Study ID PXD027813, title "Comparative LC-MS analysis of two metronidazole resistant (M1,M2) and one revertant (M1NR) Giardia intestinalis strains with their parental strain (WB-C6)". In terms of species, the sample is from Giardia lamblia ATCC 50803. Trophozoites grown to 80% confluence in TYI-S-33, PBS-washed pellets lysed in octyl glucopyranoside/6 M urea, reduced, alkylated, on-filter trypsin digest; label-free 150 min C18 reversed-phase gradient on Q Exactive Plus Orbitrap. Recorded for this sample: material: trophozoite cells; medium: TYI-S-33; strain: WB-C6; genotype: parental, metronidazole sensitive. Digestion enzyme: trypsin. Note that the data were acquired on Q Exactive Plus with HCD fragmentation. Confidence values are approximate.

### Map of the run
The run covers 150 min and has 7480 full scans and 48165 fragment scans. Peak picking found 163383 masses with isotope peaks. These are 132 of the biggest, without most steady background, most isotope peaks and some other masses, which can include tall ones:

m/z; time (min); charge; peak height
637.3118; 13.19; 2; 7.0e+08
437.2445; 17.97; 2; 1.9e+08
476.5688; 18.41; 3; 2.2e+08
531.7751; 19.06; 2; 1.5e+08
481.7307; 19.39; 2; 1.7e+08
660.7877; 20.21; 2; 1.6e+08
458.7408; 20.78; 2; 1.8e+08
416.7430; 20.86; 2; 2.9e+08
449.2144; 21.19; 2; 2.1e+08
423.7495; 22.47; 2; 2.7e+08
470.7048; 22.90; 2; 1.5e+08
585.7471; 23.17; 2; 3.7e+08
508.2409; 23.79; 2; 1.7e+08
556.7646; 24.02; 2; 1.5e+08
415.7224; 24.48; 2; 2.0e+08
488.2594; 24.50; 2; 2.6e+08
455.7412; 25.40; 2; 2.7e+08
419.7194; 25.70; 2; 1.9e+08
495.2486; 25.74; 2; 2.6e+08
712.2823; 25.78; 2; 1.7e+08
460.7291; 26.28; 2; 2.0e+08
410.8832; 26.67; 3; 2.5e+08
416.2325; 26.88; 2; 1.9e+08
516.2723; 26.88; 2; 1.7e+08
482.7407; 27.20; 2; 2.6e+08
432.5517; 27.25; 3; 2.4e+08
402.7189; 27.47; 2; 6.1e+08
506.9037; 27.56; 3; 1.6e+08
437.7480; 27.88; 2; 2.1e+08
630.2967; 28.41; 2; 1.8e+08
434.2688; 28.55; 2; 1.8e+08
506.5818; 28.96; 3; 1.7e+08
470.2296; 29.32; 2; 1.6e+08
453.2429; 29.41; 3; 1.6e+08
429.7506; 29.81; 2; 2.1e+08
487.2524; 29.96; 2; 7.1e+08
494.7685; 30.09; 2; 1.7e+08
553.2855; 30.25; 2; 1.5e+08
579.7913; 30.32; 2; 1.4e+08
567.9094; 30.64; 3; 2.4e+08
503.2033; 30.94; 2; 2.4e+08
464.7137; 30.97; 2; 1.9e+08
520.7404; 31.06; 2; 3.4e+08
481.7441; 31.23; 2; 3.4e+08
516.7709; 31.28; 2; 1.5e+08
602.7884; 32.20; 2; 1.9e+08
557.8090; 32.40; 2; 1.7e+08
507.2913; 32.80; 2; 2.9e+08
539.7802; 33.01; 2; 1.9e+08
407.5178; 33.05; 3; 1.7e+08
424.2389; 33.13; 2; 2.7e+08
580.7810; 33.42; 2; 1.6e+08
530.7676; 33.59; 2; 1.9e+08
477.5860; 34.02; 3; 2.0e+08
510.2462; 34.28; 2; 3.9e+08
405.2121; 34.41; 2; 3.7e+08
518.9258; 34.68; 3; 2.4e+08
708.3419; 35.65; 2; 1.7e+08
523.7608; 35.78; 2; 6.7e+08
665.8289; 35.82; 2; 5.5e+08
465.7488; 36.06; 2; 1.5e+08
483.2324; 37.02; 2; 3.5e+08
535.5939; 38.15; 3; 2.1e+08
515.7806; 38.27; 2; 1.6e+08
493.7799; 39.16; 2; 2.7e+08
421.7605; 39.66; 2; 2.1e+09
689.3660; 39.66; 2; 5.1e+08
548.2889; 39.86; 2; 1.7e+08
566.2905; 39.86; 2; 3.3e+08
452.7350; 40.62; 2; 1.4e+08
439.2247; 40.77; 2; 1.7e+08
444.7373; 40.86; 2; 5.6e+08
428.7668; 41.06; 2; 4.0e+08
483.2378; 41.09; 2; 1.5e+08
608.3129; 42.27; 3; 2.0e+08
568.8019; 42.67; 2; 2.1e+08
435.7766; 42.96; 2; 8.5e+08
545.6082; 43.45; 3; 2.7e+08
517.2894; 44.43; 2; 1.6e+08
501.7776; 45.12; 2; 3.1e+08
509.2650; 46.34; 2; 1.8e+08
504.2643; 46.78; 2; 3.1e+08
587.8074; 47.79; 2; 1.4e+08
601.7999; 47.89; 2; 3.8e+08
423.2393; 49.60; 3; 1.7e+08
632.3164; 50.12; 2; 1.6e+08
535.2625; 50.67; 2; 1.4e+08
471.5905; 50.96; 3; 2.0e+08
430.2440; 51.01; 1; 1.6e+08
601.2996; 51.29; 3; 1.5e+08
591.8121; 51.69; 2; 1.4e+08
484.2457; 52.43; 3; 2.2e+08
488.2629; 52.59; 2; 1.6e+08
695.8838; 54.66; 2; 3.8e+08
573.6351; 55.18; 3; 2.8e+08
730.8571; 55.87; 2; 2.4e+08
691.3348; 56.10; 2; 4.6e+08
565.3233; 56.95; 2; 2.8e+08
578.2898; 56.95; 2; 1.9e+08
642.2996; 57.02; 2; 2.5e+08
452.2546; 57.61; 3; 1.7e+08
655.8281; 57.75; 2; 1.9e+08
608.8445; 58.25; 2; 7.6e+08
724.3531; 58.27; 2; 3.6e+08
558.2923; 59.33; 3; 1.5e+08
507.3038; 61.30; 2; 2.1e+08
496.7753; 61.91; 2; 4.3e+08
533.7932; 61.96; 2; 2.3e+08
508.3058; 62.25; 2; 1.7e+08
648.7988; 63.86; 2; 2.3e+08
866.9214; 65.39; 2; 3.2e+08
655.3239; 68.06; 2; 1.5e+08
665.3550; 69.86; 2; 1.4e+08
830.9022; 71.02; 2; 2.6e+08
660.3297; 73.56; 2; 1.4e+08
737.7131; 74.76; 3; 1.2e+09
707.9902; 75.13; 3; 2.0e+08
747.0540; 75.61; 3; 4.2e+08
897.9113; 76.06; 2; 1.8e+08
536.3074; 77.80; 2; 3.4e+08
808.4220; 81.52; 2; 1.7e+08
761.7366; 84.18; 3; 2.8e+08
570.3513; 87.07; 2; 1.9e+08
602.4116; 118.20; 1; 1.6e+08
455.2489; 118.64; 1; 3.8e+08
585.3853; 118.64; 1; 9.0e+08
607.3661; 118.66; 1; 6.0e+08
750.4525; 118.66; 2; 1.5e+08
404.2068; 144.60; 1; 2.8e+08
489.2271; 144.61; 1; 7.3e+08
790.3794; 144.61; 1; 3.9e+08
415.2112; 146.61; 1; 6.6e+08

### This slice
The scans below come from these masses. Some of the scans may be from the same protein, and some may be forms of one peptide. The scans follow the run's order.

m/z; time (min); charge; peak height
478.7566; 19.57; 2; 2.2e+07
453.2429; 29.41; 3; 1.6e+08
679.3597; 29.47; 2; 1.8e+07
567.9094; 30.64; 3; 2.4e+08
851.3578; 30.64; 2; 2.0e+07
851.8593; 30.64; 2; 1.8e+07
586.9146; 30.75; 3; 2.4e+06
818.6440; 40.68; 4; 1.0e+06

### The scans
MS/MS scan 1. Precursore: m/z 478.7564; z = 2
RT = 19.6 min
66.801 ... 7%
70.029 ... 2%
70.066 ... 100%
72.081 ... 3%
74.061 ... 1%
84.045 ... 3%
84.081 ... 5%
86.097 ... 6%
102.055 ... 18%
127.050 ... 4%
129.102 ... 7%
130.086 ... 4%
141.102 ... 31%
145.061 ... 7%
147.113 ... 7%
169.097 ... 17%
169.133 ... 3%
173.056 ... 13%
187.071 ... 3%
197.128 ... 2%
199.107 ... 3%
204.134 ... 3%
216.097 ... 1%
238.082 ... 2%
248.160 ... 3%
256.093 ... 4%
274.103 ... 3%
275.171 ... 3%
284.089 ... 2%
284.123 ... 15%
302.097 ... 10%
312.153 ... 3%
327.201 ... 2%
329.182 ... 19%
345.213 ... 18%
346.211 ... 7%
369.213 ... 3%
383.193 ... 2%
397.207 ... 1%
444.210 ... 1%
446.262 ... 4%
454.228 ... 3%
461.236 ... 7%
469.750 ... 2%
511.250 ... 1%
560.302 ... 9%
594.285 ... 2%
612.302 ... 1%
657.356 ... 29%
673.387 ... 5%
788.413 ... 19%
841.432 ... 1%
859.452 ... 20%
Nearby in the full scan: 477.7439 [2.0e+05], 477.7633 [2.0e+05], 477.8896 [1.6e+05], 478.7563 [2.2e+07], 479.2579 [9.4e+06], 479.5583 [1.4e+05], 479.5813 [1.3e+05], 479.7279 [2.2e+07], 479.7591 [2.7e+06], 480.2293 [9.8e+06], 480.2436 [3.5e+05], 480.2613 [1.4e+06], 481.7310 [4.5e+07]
Peak assignments: 70.066 imm P; 141.102 a2; 859.452 y8; 329.182 internal INT; 788.413 y7; 345.213 y3; 169.097 b2; 284.123 b3; 560.302 y5; 147.113 y1; 129.102 y1-H2O; 86.097 imm L/I; 84.081 imm K-NH3; 673.387 y6; 130.086 y1-NH3; 446.262 y4; 187.071 internal AD; 248.160 y2; 369.213 a4; 199.107 internal TP; 327.201 y3-H2O; 469.750 precursor-H2O++; 594.285 b6-H2O; 511.250 b5; 216.097 internal NT; 612.302 b6; 841.432 y8-H2O; 74.061 imm T; 397.207 b4; 444.210 internal DINT
Interpretation: PADINTPTK (secure)
Protein: VSP with INR (GL50803_0014586, A0A644F893)

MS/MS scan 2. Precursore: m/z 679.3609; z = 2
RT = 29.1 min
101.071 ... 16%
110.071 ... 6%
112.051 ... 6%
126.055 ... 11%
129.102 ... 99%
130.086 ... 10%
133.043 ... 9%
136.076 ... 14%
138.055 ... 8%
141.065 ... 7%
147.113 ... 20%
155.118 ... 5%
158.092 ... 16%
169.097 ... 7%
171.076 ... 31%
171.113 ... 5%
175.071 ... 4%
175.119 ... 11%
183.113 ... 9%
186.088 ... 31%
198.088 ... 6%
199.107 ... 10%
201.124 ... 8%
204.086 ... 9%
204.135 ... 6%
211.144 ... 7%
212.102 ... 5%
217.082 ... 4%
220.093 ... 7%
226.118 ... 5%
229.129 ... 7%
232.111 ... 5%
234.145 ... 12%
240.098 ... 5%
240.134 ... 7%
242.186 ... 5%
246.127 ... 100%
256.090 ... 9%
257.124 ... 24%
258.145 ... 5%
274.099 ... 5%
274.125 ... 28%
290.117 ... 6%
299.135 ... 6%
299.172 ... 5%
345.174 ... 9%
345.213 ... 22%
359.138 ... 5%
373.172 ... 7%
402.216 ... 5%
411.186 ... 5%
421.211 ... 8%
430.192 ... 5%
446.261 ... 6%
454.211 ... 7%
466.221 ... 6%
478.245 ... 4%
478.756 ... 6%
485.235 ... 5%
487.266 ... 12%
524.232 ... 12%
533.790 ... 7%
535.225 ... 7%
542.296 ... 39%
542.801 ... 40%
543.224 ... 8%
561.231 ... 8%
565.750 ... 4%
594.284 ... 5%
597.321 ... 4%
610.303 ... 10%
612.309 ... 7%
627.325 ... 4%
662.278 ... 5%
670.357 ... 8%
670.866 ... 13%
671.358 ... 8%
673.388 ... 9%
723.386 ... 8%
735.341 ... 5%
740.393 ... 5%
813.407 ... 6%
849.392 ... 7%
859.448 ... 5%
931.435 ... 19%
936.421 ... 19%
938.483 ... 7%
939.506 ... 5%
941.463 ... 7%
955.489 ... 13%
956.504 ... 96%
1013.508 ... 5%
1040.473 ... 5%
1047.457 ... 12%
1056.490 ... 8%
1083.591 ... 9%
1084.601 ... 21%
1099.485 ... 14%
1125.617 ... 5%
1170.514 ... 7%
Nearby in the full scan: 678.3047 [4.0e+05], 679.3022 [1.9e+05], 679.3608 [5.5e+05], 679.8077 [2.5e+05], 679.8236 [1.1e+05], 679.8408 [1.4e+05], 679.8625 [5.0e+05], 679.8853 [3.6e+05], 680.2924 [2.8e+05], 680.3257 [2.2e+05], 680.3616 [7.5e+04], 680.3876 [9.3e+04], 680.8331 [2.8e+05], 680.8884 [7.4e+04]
Compared with scan 1, this peptide measures about 401.21 Da heavier. Shared peaks include that scan's y1, y3, y4, y6 and y8. Shifted by that mass: scan 1's b6 to 1013.508 (b9 here).
Peak assignments: 246.127 a2; 129.102 y1-H2O; 956.504 y9; 542.801 y10++; 542.296 y5-H2O; 274.125 b2; 345.213 y3; 1084.601 y10; 147.113 y1; 130.086 y1-NH3; 673.388 y6; 133.043 a1; 670.357 precursor-H2O++; 478.756 y9++; 446.261 y4; 1013.508 b9; 402.216 b3; 859.448 y8
Interpretation: C[Carbamidomethyl]IKPADINTPTK (secure)
Protein: VSP with INR (GL50803_0014586, A0A644F893)

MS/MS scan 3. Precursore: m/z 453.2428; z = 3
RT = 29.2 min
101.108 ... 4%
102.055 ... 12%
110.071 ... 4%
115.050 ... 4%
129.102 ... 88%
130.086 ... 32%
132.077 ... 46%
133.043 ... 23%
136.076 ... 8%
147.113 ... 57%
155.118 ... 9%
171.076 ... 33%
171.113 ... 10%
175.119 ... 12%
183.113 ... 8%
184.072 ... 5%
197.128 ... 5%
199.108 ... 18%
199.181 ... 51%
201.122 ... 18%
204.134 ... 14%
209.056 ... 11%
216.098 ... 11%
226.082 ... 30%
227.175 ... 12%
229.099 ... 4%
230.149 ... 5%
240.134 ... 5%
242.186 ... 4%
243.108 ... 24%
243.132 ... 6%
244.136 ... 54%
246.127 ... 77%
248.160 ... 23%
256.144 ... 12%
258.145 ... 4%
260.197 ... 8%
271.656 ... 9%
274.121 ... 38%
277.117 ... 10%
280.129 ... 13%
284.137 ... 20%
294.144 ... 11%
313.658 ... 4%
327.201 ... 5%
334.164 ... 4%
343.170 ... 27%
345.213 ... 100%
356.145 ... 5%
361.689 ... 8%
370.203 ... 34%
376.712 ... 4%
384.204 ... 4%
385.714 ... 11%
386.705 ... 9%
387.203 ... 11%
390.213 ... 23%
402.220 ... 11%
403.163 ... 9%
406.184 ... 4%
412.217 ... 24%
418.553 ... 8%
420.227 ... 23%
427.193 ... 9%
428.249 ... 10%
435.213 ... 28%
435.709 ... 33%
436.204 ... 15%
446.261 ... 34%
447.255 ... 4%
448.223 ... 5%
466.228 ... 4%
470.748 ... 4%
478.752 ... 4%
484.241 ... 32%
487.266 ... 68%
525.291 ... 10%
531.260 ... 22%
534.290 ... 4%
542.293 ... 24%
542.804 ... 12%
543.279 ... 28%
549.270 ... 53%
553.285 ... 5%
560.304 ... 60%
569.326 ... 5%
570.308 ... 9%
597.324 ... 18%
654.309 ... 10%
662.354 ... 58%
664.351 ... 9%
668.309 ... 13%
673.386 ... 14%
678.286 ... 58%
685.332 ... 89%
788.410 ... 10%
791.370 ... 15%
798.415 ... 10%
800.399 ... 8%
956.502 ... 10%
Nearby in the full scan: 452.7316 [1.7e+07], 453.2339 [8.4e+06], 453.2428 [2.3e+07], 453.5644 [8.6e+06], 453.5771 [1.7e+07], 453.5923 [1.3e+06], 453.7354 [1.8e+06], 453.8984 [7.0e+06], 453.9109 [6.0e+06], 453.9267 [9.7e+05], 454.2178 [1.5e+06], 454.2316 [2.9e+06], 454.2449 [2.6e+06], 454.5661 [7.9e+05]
Same neutral mass as scan 2, in a different charge state and at about the same time. Shared peaks include that scan's b3, y1, y3, y4, y6, y9, y9++ and y10++.
Peak assignments: 345.213 y3; 685.332 b6; 129.102 y1-H2O; 246.127 a2; 560.304 y5; 147.113 y1; 274.121 b2; 446.261 y4; 130.086 y1-NH3; 543.279 y5-NH3; 343.170 b6++; 542.293 y5-H2O; 412.217 internal KPAD; 133.043 a1; 248.160 y2; 673.386 y6; 668.309 b6-NH3; 542.804 y10++; 402.220 b3; 428.249 y4-H2O; 788.410 y7; 798.415 b7; 956.502 y9; 570.308 b5; 448.223 b8-NH3++; 230.149 y2-H2O; 327.201 y3-H2O; 553.285 b5-NH3; 478.752 y9++; 534.290 y10-NH3++; 334.164 b6-H2O++; 384.204 b3-H2O; 101.108 imm K
Interpretation: C[Carbamidomethyl]IKPADINTPTK (secure)
Protein: VSP with INR (GL50803_0014586, A0A644F893)

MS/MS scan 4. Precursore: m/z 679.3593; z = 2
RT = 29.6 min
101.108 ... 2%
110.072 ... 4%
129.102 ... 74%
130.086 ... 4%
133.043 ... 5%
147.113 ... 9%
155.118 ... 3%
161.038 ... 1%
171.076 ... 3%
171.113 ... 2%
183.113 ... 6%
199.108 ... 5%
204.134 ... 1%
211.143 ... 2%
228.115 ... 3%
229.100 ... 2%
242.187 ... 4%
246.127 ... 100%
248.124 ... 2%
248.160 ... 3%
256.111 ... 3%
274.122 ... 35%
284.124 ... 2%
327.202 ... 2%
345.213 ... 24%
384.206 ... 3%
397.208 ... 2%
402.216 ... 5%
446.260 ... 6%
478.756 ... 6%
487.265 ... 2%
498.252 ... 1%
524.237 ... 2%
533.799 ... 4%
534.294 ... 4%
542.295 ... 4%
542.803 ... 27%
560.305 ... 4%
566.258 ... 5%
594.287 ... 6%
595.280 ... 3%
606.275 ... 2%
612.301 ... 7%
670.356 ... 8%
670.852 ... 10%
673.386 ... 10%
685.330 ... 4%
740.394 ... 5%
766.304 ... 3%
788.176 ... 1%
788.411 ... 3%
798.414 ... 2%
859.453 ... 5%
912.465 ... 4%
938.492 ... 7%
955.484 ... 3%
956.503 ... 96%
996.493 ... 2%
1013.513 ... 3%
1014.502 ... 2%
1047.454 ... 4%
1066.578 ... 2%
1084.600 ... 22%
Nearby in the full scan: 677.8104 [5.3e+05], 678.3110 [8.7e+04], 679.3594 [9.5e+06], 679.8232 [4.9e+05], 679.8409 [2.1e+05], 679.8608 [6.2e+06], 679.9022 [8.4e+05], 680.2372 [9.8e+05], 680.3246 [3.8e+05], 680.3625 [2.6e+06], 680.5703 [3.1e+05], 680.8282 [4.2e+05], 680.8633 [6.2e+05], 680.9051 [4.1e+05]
The same neutral mass as scan 3, at another charge and at about the same time. Recurring here: scan 3's y3, y4, y5, y6, y7, y9, y9++ and y10++.
Peak assignments: 246.127 a2; 956.503 y9; 129.102 y1-H2O; 274.122 b2; 542.803 y10++; 345.213 y3; 1084.600 y10; 673.386 y6; 670.852 precursor-NH3++; 147.113 y1; 670.356 precursor-H2O++; 938.492 y9-H2O; 612.301 internal PADINT; 478.756 y9++; 446.260 y4; 859.453 y8; 402.216 b3; 133.043 a1; 199.108 internal TP; 130.086 y1-NH3; 533.799 y10-H2O++; 534.294 y10-NH3++; 560.305 y5; 685.330 b6; 542.295 y5-H2O; 912.465 b8; 242.187 internal IK; 384.206 b3-H2O; 788.411 y7; 1013.513 b9; 256.111 b2-H2O; 248.160 y2; 327.202 y3-H2O; 284.124 internal PAD; 171.113 internal TP-CO; 798.414 b7; 101.108 imm K; 1066.578 y10-H2O; 397.208 internal PADI; 498.252 b9-H2O++
Interpretation: C[Carbamidomethyl]IKPADINTPTK (secure)
Protein: VSP with INR (GL50803_0014586, A0A644F893)

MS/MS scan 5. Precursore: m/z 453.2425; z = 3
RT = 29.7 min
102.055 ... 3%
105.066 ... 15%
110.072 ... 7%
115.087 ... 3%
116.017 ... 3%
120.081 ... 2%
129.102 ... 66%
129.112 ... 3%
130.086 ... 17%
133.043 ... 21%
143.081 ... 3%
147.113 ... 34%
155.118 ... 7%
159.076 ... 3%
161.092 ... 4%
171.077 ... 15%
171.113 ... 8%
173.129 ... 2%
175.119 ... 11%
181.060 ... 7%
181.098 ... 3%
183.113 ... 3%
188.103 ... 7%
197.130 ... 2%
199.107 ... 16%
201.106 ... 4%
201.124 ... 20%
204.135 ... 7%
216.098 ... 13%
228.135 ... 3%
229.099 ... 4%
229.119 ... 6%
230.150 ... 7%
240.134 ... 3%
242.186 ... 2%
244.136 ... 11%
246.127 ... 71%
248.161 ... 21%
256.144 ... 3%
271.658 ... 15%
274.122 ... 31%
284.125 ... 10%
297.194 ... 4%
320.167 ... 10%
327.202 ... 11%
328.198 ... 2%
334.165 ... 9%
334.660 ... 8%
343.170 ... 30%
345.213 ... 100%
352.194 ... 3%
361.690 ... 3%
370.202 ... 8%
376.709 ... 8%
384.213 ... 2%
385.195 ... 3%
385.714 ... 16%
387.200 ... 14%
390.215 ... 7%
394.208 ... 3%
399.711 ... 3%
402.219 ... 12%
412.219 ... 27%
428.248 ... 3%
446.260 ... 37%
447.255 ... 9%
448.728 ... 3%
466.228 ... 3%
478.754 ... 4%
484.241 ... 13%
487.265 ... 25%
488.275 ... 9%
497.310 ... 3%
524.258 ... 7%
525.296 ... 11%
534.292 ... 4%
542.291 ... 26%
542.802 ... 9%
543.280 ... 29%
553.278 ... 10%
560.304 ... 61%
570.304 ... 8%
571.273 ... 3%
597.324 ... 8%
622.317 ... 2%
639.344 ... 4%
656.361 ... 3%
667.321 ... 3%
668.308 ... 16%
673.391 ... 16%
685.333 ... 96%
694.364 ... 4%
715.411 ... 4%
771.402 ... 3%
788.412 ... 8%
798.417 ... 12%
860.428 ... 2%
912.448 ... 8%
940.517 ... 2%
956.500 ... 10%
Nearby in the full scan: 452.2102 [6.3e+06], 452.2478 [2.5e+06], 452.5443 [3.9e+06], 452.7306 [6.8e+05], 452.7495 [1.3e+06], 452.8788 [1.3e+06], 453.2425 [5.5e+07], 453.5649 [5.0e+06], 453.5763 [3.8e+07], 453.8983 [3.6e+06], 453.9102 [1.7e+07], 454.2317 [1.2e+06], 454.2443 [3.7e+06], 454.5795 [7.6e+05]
Same precursor as scan 3. Shared peaks include scan 3's y3, y4, y5, y6, y7, y9, y9++ and y10++.
Peak assignments: 345.213 y3; 685.333 b6; 246.127 a2; 129.102 y1-H2O; 560.304 y5; 446.260 y4; 147.113 y1; 274.122 b2; 343.170 b6++; 543.280 y5-NH3; 412.219 internal KPAD; 542.291 y5-H2O; 248.161 y2; 133.043 a1; 201.124 internal DI-CO; 130.086 y1-NH3; 673.391 y6; 199.107 internal TP; 668.308 b6-NH3; 216.098 internal NT; 402.219 b3; 798.417 b7; 327.202 y3-H2O; 553.278 b5-NH3; 956.500 y9; 284.125 internal PAD; 542.802 y10++; 334.165 b6-H2O++; 570.304 b5; 788.412 y7; 171.113 internal TP-CO; 334.660 b6-NH3++; 912.448 b8; 230.150 y2-H2O; 188.103 internal NT-CO; 229.119 internal DI; 478.754 y9++; 534.292 y10-NH3++; 297.194 internal KPA; 181.098 internal TP-H2O; 667.321 b6-H2O; 428.248 y4-H2O; 656.361 y6-NH3; 399.711 b7++; 385.195 b3-NH3; 228.135 internal IN; 242.186 internal IK
Interpretation: C[Carbamidomethyl]IKPADINTPTK (secure)
Protein: VSP with INR (GL50803_0014586, A0A644F893)

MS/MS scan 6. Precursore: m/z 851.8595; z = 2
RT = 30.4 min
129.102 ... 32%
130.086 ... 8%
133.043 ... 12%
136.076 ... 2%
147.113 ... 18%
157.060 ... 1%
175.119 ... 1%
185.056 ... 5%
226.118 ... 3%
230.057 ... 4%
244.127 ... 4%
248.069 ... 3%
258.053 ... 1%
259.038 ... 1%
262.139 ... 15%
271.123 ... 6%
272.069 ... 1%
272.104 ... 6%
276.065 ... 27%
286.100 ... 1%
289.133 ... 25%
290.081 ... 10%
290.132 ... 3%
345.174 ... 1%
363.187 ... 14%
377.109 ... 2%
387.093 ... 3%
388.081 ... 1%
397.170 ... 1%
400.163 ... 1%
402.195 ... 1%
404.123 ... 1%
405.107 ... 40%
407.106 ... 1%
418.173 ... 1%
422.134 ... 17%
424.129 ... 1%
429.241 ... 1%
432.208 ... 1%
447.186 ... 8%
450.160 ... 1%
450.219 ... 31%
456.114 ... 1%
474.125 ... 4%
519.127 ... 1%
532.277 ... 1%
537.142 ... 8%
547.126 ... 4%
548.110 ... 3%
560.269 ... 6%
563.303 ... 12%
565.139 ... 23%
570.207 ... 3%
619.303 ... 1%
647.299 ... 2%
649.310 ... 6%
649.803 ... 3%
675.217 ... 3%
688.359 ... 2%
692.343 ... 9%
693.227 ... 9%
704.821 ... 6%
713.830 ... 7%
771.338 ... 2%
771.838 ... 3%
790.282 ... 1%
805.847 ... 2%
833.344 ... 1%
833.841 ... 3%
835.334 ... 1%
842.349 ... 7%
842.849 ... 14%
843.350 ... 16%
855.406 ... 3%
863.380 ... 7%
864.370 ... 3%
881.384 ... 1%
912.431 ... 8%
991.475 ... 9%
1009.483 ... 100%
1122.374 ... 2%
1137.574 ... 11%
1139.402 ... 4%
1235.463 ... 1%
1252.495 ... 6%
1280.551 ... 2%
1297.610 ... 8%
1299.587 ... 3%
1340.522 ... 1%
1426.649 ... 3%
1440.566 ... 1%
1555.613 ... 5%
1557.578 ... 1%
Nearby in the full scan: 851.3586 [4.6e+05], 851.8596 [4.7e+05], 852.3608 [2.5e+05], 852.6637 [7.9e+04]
Peak assignments: 1009.483 y9; 405.107 b3; 129.102 y1-H2O; 450.219 y4; 276.065 b2; 289.133 internal C[Carbamidomethyl]K; 565.139 b4; 147.113 y1; 843.350 precursor-NH3++ 13C; 262.139 y2; 842.849 precursor-NH3++; 363.187 y3; 563.303 y5; 133.043 a1; 1137.574 y10; 290.081 internal EC[Carbamidomethyl]; 693.227 b5; 692.343 y6; 991.475 y9-H2O; 912.431 y8; 130.086 y1-NH3; 537.142 a4; 447.186 internal PGYE; 1297.610 y11; 842.349 precursor-H2O++; 713.830 y12++; 649.310 y11++; 704.821 y12-H2O++; 1252.495 b10; 560.269 internal PGYEI; 1555.613 b13; 1139.402 b9; 547.126 b4-H2O; 244.127 y2-H2O; 387.093 b3-H2O; 248.069 a2; 771.838 y13++ 13C; 855.406 y7; 570.207 b9++; 1426.649 y12; 675.217 b5-H2O; 136.076 imm Y; 647.299 internal PGYEIS; 377.109 a3; 771.338 y13++; 1122.374 b9-NH3; 1440.566 b12; 345.174 y3-H2O; 1235.463 b10-NH3; 790.282 b6; 400.163 internal EC[Carbamidomethyl]K-H2O; 418.173 internal EC[Carbamidomethyl]K; 258.053 b2-H2O; 272.069 internal EC[Carbamidomethyl]-H2O; 432.208 y4-H2O
Interpretation: C[Carbamidomethyl]DEC[Carbamidomethyl]KPGYEISTDK isolated at M+1 (secure)
Protein: VSP with INR (GL50803_0014586, A0A644F893)

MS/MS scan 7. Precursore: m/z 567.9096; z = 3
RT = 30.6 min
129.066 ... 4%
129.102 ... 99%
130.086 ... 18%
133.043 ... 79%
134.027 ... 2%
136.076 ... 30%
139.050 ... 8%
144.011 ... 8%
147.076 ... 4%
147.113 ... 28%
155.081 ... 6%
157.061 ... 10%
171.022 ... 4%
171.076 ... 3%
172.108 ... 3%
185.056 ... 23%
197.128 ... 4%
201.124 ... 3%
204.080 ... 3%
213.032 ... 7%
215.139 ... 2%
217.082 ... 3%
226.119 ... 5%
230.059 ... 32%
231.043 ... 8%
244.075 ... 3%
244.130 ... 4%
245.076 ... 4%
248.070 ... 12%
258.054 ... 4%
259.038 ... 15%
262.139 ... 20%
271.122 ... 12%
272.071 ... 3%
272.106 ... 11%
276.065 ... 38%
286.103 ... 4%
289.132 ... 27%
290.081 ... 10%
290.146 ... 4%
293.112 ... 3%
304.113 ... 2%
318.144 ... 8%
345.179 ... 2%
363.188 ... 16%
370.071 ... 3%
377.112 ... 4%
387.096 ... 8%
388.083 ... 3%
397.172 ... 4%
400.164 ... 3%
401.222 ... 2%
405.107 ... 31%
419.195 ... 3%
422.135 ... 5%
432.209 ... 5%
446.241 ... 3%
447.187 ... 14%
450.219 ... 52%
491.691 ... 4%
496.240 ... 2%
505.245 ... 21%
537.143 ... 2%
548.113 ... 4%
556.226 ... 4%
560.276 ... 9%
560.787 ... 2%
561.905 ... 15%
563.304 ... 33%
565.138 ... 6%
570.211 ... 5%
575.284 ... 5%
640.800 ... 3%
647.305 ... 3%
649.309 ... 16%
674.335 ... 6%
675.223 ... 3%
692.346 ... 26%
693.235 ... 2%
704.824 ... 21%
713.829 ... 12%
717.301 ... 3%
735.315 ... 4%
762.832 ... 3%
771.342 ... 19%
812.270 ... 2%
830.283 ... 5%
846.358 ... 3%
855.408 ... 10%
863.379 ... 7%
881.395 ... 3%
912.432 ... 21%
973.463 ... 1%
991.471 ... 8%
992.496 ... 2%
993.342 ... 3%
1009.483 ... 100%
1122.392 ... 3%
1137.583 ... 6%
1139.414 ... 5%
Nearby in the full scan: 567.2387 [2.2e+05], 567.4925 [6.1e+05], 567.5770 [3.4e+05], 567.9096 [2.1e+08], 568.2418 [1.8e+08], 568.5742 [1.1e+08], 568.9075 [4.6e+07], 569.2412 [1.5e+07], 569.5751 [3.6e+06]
Peak assignments: 1009.483 y9; 129.102 y1-H2O; 133.043 a1; 450.219 y4; 276.065 b2; 563.304 y5; 405.107 b3; 136.076 imm Y; 147.113 y1; 289.132 internal C[Carbamidomethyl]K; 692.346 y6; 912.432 y8; 704.824 y12-H2O++; 505.245 y9++; 262.139 y2; 771.342 y13++; 130.086 y1-NH3; 649.309 y11++; 363.188 y3; 561.905 precursor-H2O+++; 447.187 internal PGYE; 713.829 y12++; 248.070 a2; 855.408 y7; 290.081 internal EC[Carbamidomethyl]; 560.276 internal PGYEI; 991.471 y9-H2O; 387.096 b3-H2O; 318.144 internal PGY; 674.335 y6-H2O; 565.138 b4; 155.081 internal PG; 1137.583 y10; 570.211 b9++; 830.283 b7-NH3; 432.209 y4-H2O; 1139.414 b9; 258.054 b2-H2O; 245.076 internal DE; 244.130 y2-H2O; 286.103 internal STD-H2O; 377.112 a3; 640.800 y11-NH3++; 1122.392 b9-NH3; 647.305 internal PGYEIS; 293.112 internal YE; 272.071 internal EC[Carbamidomethyl]-H2O; 201.124 internal IS; 217.082 internal TD; 675.223 b5-H2O; 762.832 y13-NH3++; 993.342 b8-NH3; 446.241 internal KPGY; 693.235 b5; 345.179 y3-H2O; 537.143 a4; 304.113 internal STD; 496.240 y9-H2O++
Interpretation: C[Carbamidomethyl]DEC[Carbamidomethyl]KPGYEISTDK (secure)
Protein: VSP with INR (GL50803_0014586, A0A644F893)

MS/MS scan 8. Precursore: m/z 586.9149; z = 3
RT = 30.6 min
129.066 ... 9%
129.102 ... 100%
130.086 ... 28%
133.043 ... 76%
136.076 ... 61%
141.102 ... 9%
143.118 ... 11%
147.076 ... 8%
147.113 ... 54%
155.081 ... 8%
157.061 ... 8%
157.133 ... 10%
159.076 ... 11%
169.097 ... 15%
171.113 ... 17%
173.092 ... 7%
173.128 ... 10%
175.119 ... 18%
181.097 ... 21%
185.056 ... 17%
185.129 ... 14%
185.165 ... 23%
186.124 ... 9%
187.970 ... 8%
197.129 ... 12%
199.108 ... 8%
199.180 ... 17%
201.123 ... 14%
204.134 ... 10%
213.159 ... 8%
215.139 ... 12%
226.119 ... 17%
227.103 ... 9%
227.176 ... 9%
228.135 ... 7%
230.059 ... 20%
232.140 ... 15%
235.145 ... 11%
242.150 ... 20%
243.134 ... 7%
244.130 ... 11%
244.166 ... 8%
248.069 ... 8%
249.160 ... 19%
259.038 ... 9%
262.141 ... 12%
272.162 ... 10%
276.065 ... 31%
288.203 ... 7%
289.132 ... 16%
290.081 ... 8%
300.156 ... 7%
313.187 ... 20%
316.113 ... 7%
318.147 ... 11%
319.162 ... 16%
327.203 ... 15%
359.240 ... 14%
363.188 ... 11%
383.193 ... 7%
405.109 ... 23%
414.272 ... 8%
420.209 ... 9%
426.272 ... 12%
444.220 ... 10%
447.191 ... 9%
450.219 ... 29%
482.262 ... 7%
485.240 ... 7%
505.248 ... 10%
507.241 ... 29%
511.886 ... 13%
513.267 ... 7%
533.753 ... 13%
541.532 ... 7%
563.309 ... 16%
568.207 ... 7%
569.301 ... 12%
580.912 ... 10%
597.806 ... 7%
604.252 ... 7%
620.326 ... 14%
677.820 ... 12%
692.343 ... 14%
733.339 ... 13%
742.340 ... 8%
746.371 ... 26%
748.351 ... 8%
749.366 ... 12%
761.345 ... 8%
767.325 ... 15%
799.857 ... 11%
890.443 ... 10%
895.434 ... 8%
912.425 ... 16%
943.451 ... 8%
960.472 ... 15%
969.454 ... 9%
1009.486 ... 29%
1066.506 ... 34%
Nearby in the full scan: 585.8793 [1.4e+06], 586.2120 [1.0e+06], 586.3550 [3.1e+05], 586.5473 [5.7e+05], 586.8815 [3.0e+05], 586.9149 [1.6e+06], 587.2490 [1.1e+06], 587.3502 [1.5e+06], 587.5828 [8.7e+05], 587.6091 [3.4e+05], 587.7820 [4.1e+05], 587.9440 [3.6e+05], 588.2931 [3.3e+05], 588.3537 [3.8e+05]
Peak assignments: 129.102 y1-H2O; 133.043 a1; 136.076 imm Y; 147.113 y1; 1066.506 y9; 276.065 b2; 450.219 y4; 130.086 y1-NH3; 405.109 b3; 912.425 y7; 563.309 y5; 533.753 y9++; 733.339 y12-H2O++; 749.366 y6; 677.820 y11++; 262.141 y2; 363.188 y3; 244.130 y2-H2O; 799.857 y13++; 318.147 internal PGY; 580.912 precursor-H2O+++; 969.454 y8; 248.069 a2; 742.340 y12++; 597.806 y10++; 173.092 y3-H2O++
Interpretation: C[Carbamidomethyl]DEC[Carbamidomethyl]KPGYE[Carbamidomethyl]ISTDK (outside chance); else C[Carbamidomethyl]DEC[Carbamidomethyl]KPGYEISTD[Carbamidomethyl]K (outside chance)
Protein: VSP with INR (GL50803_0014586, A0A644F893), if the peptide is right

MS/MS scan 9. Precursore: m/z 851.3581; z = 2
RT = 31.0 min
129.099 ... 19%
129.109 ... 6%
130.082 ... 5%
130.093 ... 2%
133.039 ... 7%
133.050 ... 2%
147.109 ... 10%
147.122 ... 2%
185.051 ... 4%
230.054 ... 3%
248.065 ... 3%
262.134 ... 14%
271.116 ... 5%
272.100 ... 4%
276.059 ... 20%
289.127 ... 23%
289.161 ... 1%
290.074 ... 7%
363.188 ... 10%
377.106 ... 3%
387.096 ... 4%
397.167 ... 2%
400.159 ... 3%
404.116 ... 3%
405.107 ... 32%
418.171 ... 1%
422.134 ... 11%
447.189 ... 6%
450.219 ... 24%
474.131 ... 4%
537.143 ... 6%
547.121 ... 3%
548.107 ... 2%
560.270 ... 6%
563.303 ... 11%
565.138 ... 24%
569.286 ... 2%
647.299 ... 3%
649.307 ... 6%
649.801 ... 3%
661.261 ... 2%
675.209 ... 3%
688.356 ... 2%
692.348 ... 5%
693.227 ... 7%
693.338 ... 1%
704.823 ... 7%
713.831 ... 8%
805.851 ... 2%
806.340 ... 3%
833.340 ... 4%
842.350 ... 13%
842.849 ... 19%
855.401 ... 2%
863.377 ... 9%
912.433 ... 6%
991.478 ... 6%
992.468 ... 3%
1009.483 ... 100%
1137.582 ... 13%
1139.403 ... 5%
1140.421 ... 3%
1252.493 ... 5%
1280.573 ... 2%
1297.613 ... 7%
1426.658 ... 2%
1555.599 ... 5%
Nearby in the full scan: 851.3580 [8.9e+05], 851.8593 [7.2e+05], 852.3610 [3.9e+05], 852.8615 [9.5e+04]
Same neutral mass as scan 7, in a different charge state and at about the same time. Recurring here: scan 7's y5, y6, y7, y8, y9, y10, y11++ and y12++.
Peak assignments: 1009.483 y9; 405.107 b3; 565.138 b4; 450.219 y4; 842.849 precursor-NH3++; 842.350 precursor-H2O++; 1137.582 y10; 563.303 y5; 363.188 y3; 713.831 y12++; 1297.613 y11; 704.823 y12-H2O++; 693.227 b5; 912.433 y8; 991.478 y9-H2O; 649.307 y11++; 537.143 a4; 560.270 internal PGYEI; 447.189 internal PGYE; 1252.493 b10; 692.348 y6; 1555.599 b13; 1139.403 b9; 387.096 b3-H2O; 547.121 b4-H2O; 992.468 y9-NH3; 377.106 a3; 647.299 internal PGYEIS; 1426.658 y12; 569.286 y10++; 1280.573 y11-NH3; 855.401 y7; 661.261 b11-H2O++
Interpretation: C[Carbamidomethyl]DEC[Carbamidomethyl]KPGYEISTDK (secure)
Protein: VSP with INR (GL50803_0014586, A0A644F893)

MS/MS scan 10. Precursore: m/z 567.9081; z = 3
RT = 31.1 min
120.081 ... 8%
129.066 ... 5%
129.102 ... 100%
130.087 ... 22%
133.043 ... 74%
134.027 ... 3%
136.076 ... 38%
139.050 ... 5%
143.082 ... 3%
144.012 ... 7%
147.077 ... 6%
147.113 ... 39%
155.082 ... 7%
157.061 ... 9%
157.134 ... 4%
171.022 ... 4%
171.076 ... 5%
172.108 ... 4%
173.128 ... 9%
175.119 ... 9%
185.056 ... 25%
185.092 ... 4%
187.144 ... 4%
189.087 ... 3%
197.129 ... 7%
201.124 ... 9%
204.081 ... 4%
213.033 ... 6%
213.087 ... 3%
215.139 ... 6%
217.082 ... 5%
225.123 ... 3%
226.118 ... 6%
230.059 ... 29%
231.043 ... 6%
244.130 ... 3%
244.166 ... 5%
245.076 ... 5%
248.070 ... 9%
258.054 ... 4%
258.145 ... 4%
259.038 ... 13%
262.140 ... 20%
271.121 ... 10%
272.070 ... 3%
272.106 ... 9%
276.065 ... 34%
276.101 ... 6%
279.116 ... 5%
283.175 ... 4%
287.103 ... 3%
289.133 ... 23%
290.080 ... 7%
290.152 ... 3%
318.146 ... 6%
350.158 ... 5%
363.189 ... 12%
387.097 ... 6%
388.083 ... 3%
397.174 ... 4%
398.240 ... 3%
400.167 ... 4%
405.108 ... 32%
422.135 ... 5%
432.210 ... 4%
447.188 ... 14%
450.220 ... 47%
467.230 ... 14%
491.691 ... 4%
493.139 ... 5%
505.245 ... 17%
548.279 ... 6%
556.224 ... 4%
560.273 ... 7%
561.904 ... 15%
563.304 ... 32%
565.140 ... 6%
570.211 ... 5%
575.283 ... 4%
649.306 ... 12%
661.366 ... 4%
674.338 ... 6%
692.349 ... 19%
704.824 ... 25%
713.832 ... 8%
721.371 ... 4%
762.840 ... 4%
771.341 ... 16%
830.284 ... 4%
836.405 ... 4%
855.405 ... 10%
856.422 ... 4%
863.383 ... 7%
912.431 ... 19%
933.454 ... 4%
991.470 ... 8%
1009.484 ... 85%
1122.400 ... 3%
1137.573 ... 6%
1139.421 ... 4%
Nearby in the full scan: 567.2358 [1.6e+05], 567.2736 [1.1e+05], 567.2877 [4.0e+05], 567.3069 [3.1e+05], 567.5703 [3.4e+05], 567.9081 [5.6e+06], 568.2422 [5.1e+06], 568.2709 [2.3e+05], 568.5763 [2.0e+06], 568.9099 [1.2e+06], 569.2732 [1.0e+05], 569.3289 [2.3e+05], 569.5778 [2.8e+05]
Same neutral mass as scan 9, in a different charge state and at about the same time. Recurring here: scan 9's y5, y6, y7, y8, y9, y10, y11++ and y12++.
Peak assignments: 129.102 y1-H2O; 1009.484 y9; 133.043 a1; 450.220 y4; 147.113 y1; 136.076 imm Y; 276.065 b2; 563.304 y5; 405.108 b3; 704.824 y12-H2O++; 289.133 internal C[Carbamidomethyl]K; 130.087 y1-NH3; 262.140 y2; 692.349 y6; 912.431 y8; 505.245 y9++; 771.341 y13++; 561.904 precursor-H2O+++; 447.188 internal PGYE; 363.189 y3; 649.306 y11++; 855.405 y7; 173.128 internal IS-CO; 248.070 a2; 201.124 internal IS; 713.832 y12++; 991.470 y9-H2O; 560.273 internal PGYEI; 290.080 internal EC[Carbamidomethyl]; 155.082 internal PG; 674.338 y6-H2O; 387.097 b3-H2O; 565.140 b4; 1137.573 y10; 318.146 internal PGY; 245.076 internal DE; 570.211 b9++; 171.076 internal ST-H2O; 217.082 internal TD; 258.054 b2-H2O; 432.210 y4-H2O; 283.175 internal KPG; 830.284 b7-NH3; 762.840 y13-NH3++; 1139.421 b9; 189.087 internal ST; 244.130 y2-H2O; 272.070 internal EC[Carbamidomethyl]-H2O; 1122.400 b9-NH3
Interpretation: C[Carbamidomethyl]DEC[Carbamidomethyl]KPGYEISTDK (secure)
Protein: VSP with INR (GL50803_0014586, A0A644F893)

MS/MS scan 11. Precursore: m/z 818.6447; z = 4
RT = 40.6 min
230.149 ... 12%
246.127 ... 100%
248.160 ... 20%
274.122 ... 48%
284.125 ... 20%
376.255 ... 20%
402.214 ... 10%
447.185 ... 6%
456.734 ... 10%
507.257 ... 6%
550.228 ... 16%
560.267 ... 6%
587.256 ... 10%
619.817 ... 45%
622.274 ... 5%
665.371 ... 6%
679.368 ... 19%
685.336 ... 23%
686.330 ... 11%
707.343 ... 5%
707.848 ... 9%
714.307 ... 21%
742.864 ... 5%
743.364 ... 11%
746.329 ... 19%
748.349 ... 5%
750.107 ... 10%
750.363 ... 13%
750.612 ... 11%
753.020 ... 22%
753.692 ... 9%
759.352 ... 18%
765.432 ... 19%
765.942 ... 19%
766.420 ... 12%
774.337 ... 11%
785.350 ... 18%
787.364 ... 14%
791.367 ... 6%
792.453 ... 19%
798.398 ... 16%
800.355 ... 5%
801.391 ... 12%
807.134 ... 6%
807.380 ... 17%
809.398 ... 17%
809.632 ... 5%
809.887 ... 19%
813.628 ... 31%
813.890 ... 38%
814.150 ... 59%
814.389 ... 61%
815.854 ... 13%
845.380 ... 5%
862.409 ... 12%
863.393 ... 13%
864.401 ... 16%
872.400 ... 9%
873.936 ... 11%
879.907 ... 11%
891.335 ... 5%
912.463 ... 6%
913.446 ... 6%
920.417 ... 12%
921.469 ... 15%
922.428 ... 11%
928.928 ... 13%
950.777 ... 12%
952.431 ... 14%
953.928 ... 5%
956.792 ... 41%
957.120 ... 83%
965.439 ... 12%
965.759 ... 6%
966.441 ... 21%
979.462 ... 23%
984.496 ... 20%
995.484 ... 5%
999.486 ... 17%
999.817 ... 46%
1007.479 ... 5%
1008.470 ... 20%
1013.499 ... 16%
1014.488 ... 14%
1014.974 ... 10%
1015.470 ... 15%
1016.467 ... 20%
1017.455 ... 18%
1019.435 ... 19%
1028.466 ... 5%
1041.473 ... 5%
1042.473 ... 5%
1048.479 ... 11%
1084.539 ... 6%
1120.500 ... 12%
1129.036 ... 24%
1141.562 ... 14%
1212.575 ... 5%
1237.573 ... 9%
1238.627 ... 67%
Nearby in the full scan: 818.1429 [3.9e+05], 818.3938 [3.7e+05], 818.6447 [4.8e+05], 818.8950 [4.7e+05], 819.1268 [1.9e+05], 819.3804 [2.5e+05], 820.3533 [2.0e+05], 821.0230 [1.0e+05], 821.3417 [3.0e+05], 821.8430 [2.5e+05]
Peak assignments: 246.127 a2; 957.120 y25+++ 13C; 1238.627 y11; 274.122 b2; 999.817 y26+++ 13C; 619.817 y11++; 956.792 y25+++; 813.890 precursor-NH3++++; 813.628 precursor-H2O++++; 1129.036 y19++; 685.336 b6; 753.020 y19+++; 376.255 y3; 284.125 internal PAD; 248.160 y2; 1016.467 b17++; 679.368 y6; 792.453 y7; 999.486 y26+++; 1013.499 b9; 864.401 b22+++; 1141.562 y10; 952.431 b16++; 750.363 b13++; 863.393 b15-H2O++; 1120.500 y19-NH3++; 230.149 y2-H2O; 965.439 b25+++; 862.409 y22+++; 402.214 b3; 456.734 b8++; 872.400 b15++; 560.267 internal PGYEI; 1084.539 y9; 507.257 b9++; 912.463 b8; 447.185 internal PGYE; 995.484 b9-H2O; 1007.479 b17-H2O++
Interpretation: C[Carbamidomethyl]IKPADINTPTKC[Carbamidomethyl]DEC[Carbamidomethyl]KPGYEISTDKTK isolated at M+2 (secure)
Protein: VSP with INR (GL50803_0014586, A0A644F893)

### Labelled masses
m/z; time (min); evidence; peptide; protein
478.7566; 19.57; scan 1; PADINTPTK; VSP with INR (A0A644F893)
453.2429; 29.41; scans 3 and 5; C[Carbamidomethyl]IKPADINTPTK; VSP with INR (A0A644F893)
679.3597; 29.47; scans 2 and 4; C[Carbamidomethyl]IKPADINTPTK; VSP with INR (A0A644F893)
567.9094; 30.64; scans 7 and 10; C[Carbamidomethyl]DEC[Carbamidomethyl]KPGYEISTDK; VSP with INR (A0A644F893)
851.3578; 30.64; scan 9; C[Carbamidomethyl]DEC[Carbamidomethyl]KPGYEISTDK; VSP with INR (A0A644F893)
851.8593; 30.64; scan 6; C[Carbamidomethyl]DEC[Carbamidomethyl]KPGYEISTDK isolated at M+1; VSP with INR (A0A644F893)
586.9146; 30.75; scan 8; C[Carbamidomethyl]DEC[Carbamidomethyl]KPGYE[Carbamidomethyl]ISTDK (only a guess); VSP with INR (A0A644F893), if the peptide is right
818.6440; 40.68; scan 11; C[Carbamidomethyl]IKPADINTPTKC[Carbamidomethyl]DEC[Carbamidomethyl]KPGYEISTDKTK isolated at M+2; VSP with INR (A0A644F893)

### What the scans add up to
- Scans 1, 2, 3, 4, 5, 6, 7, 9, 10 and 11: 4 peptides of VSP with INR (GL50803_0014586, A0A644F893). These scans cover residues 309-336 of its 719 residues. Scan 8 may belong here too.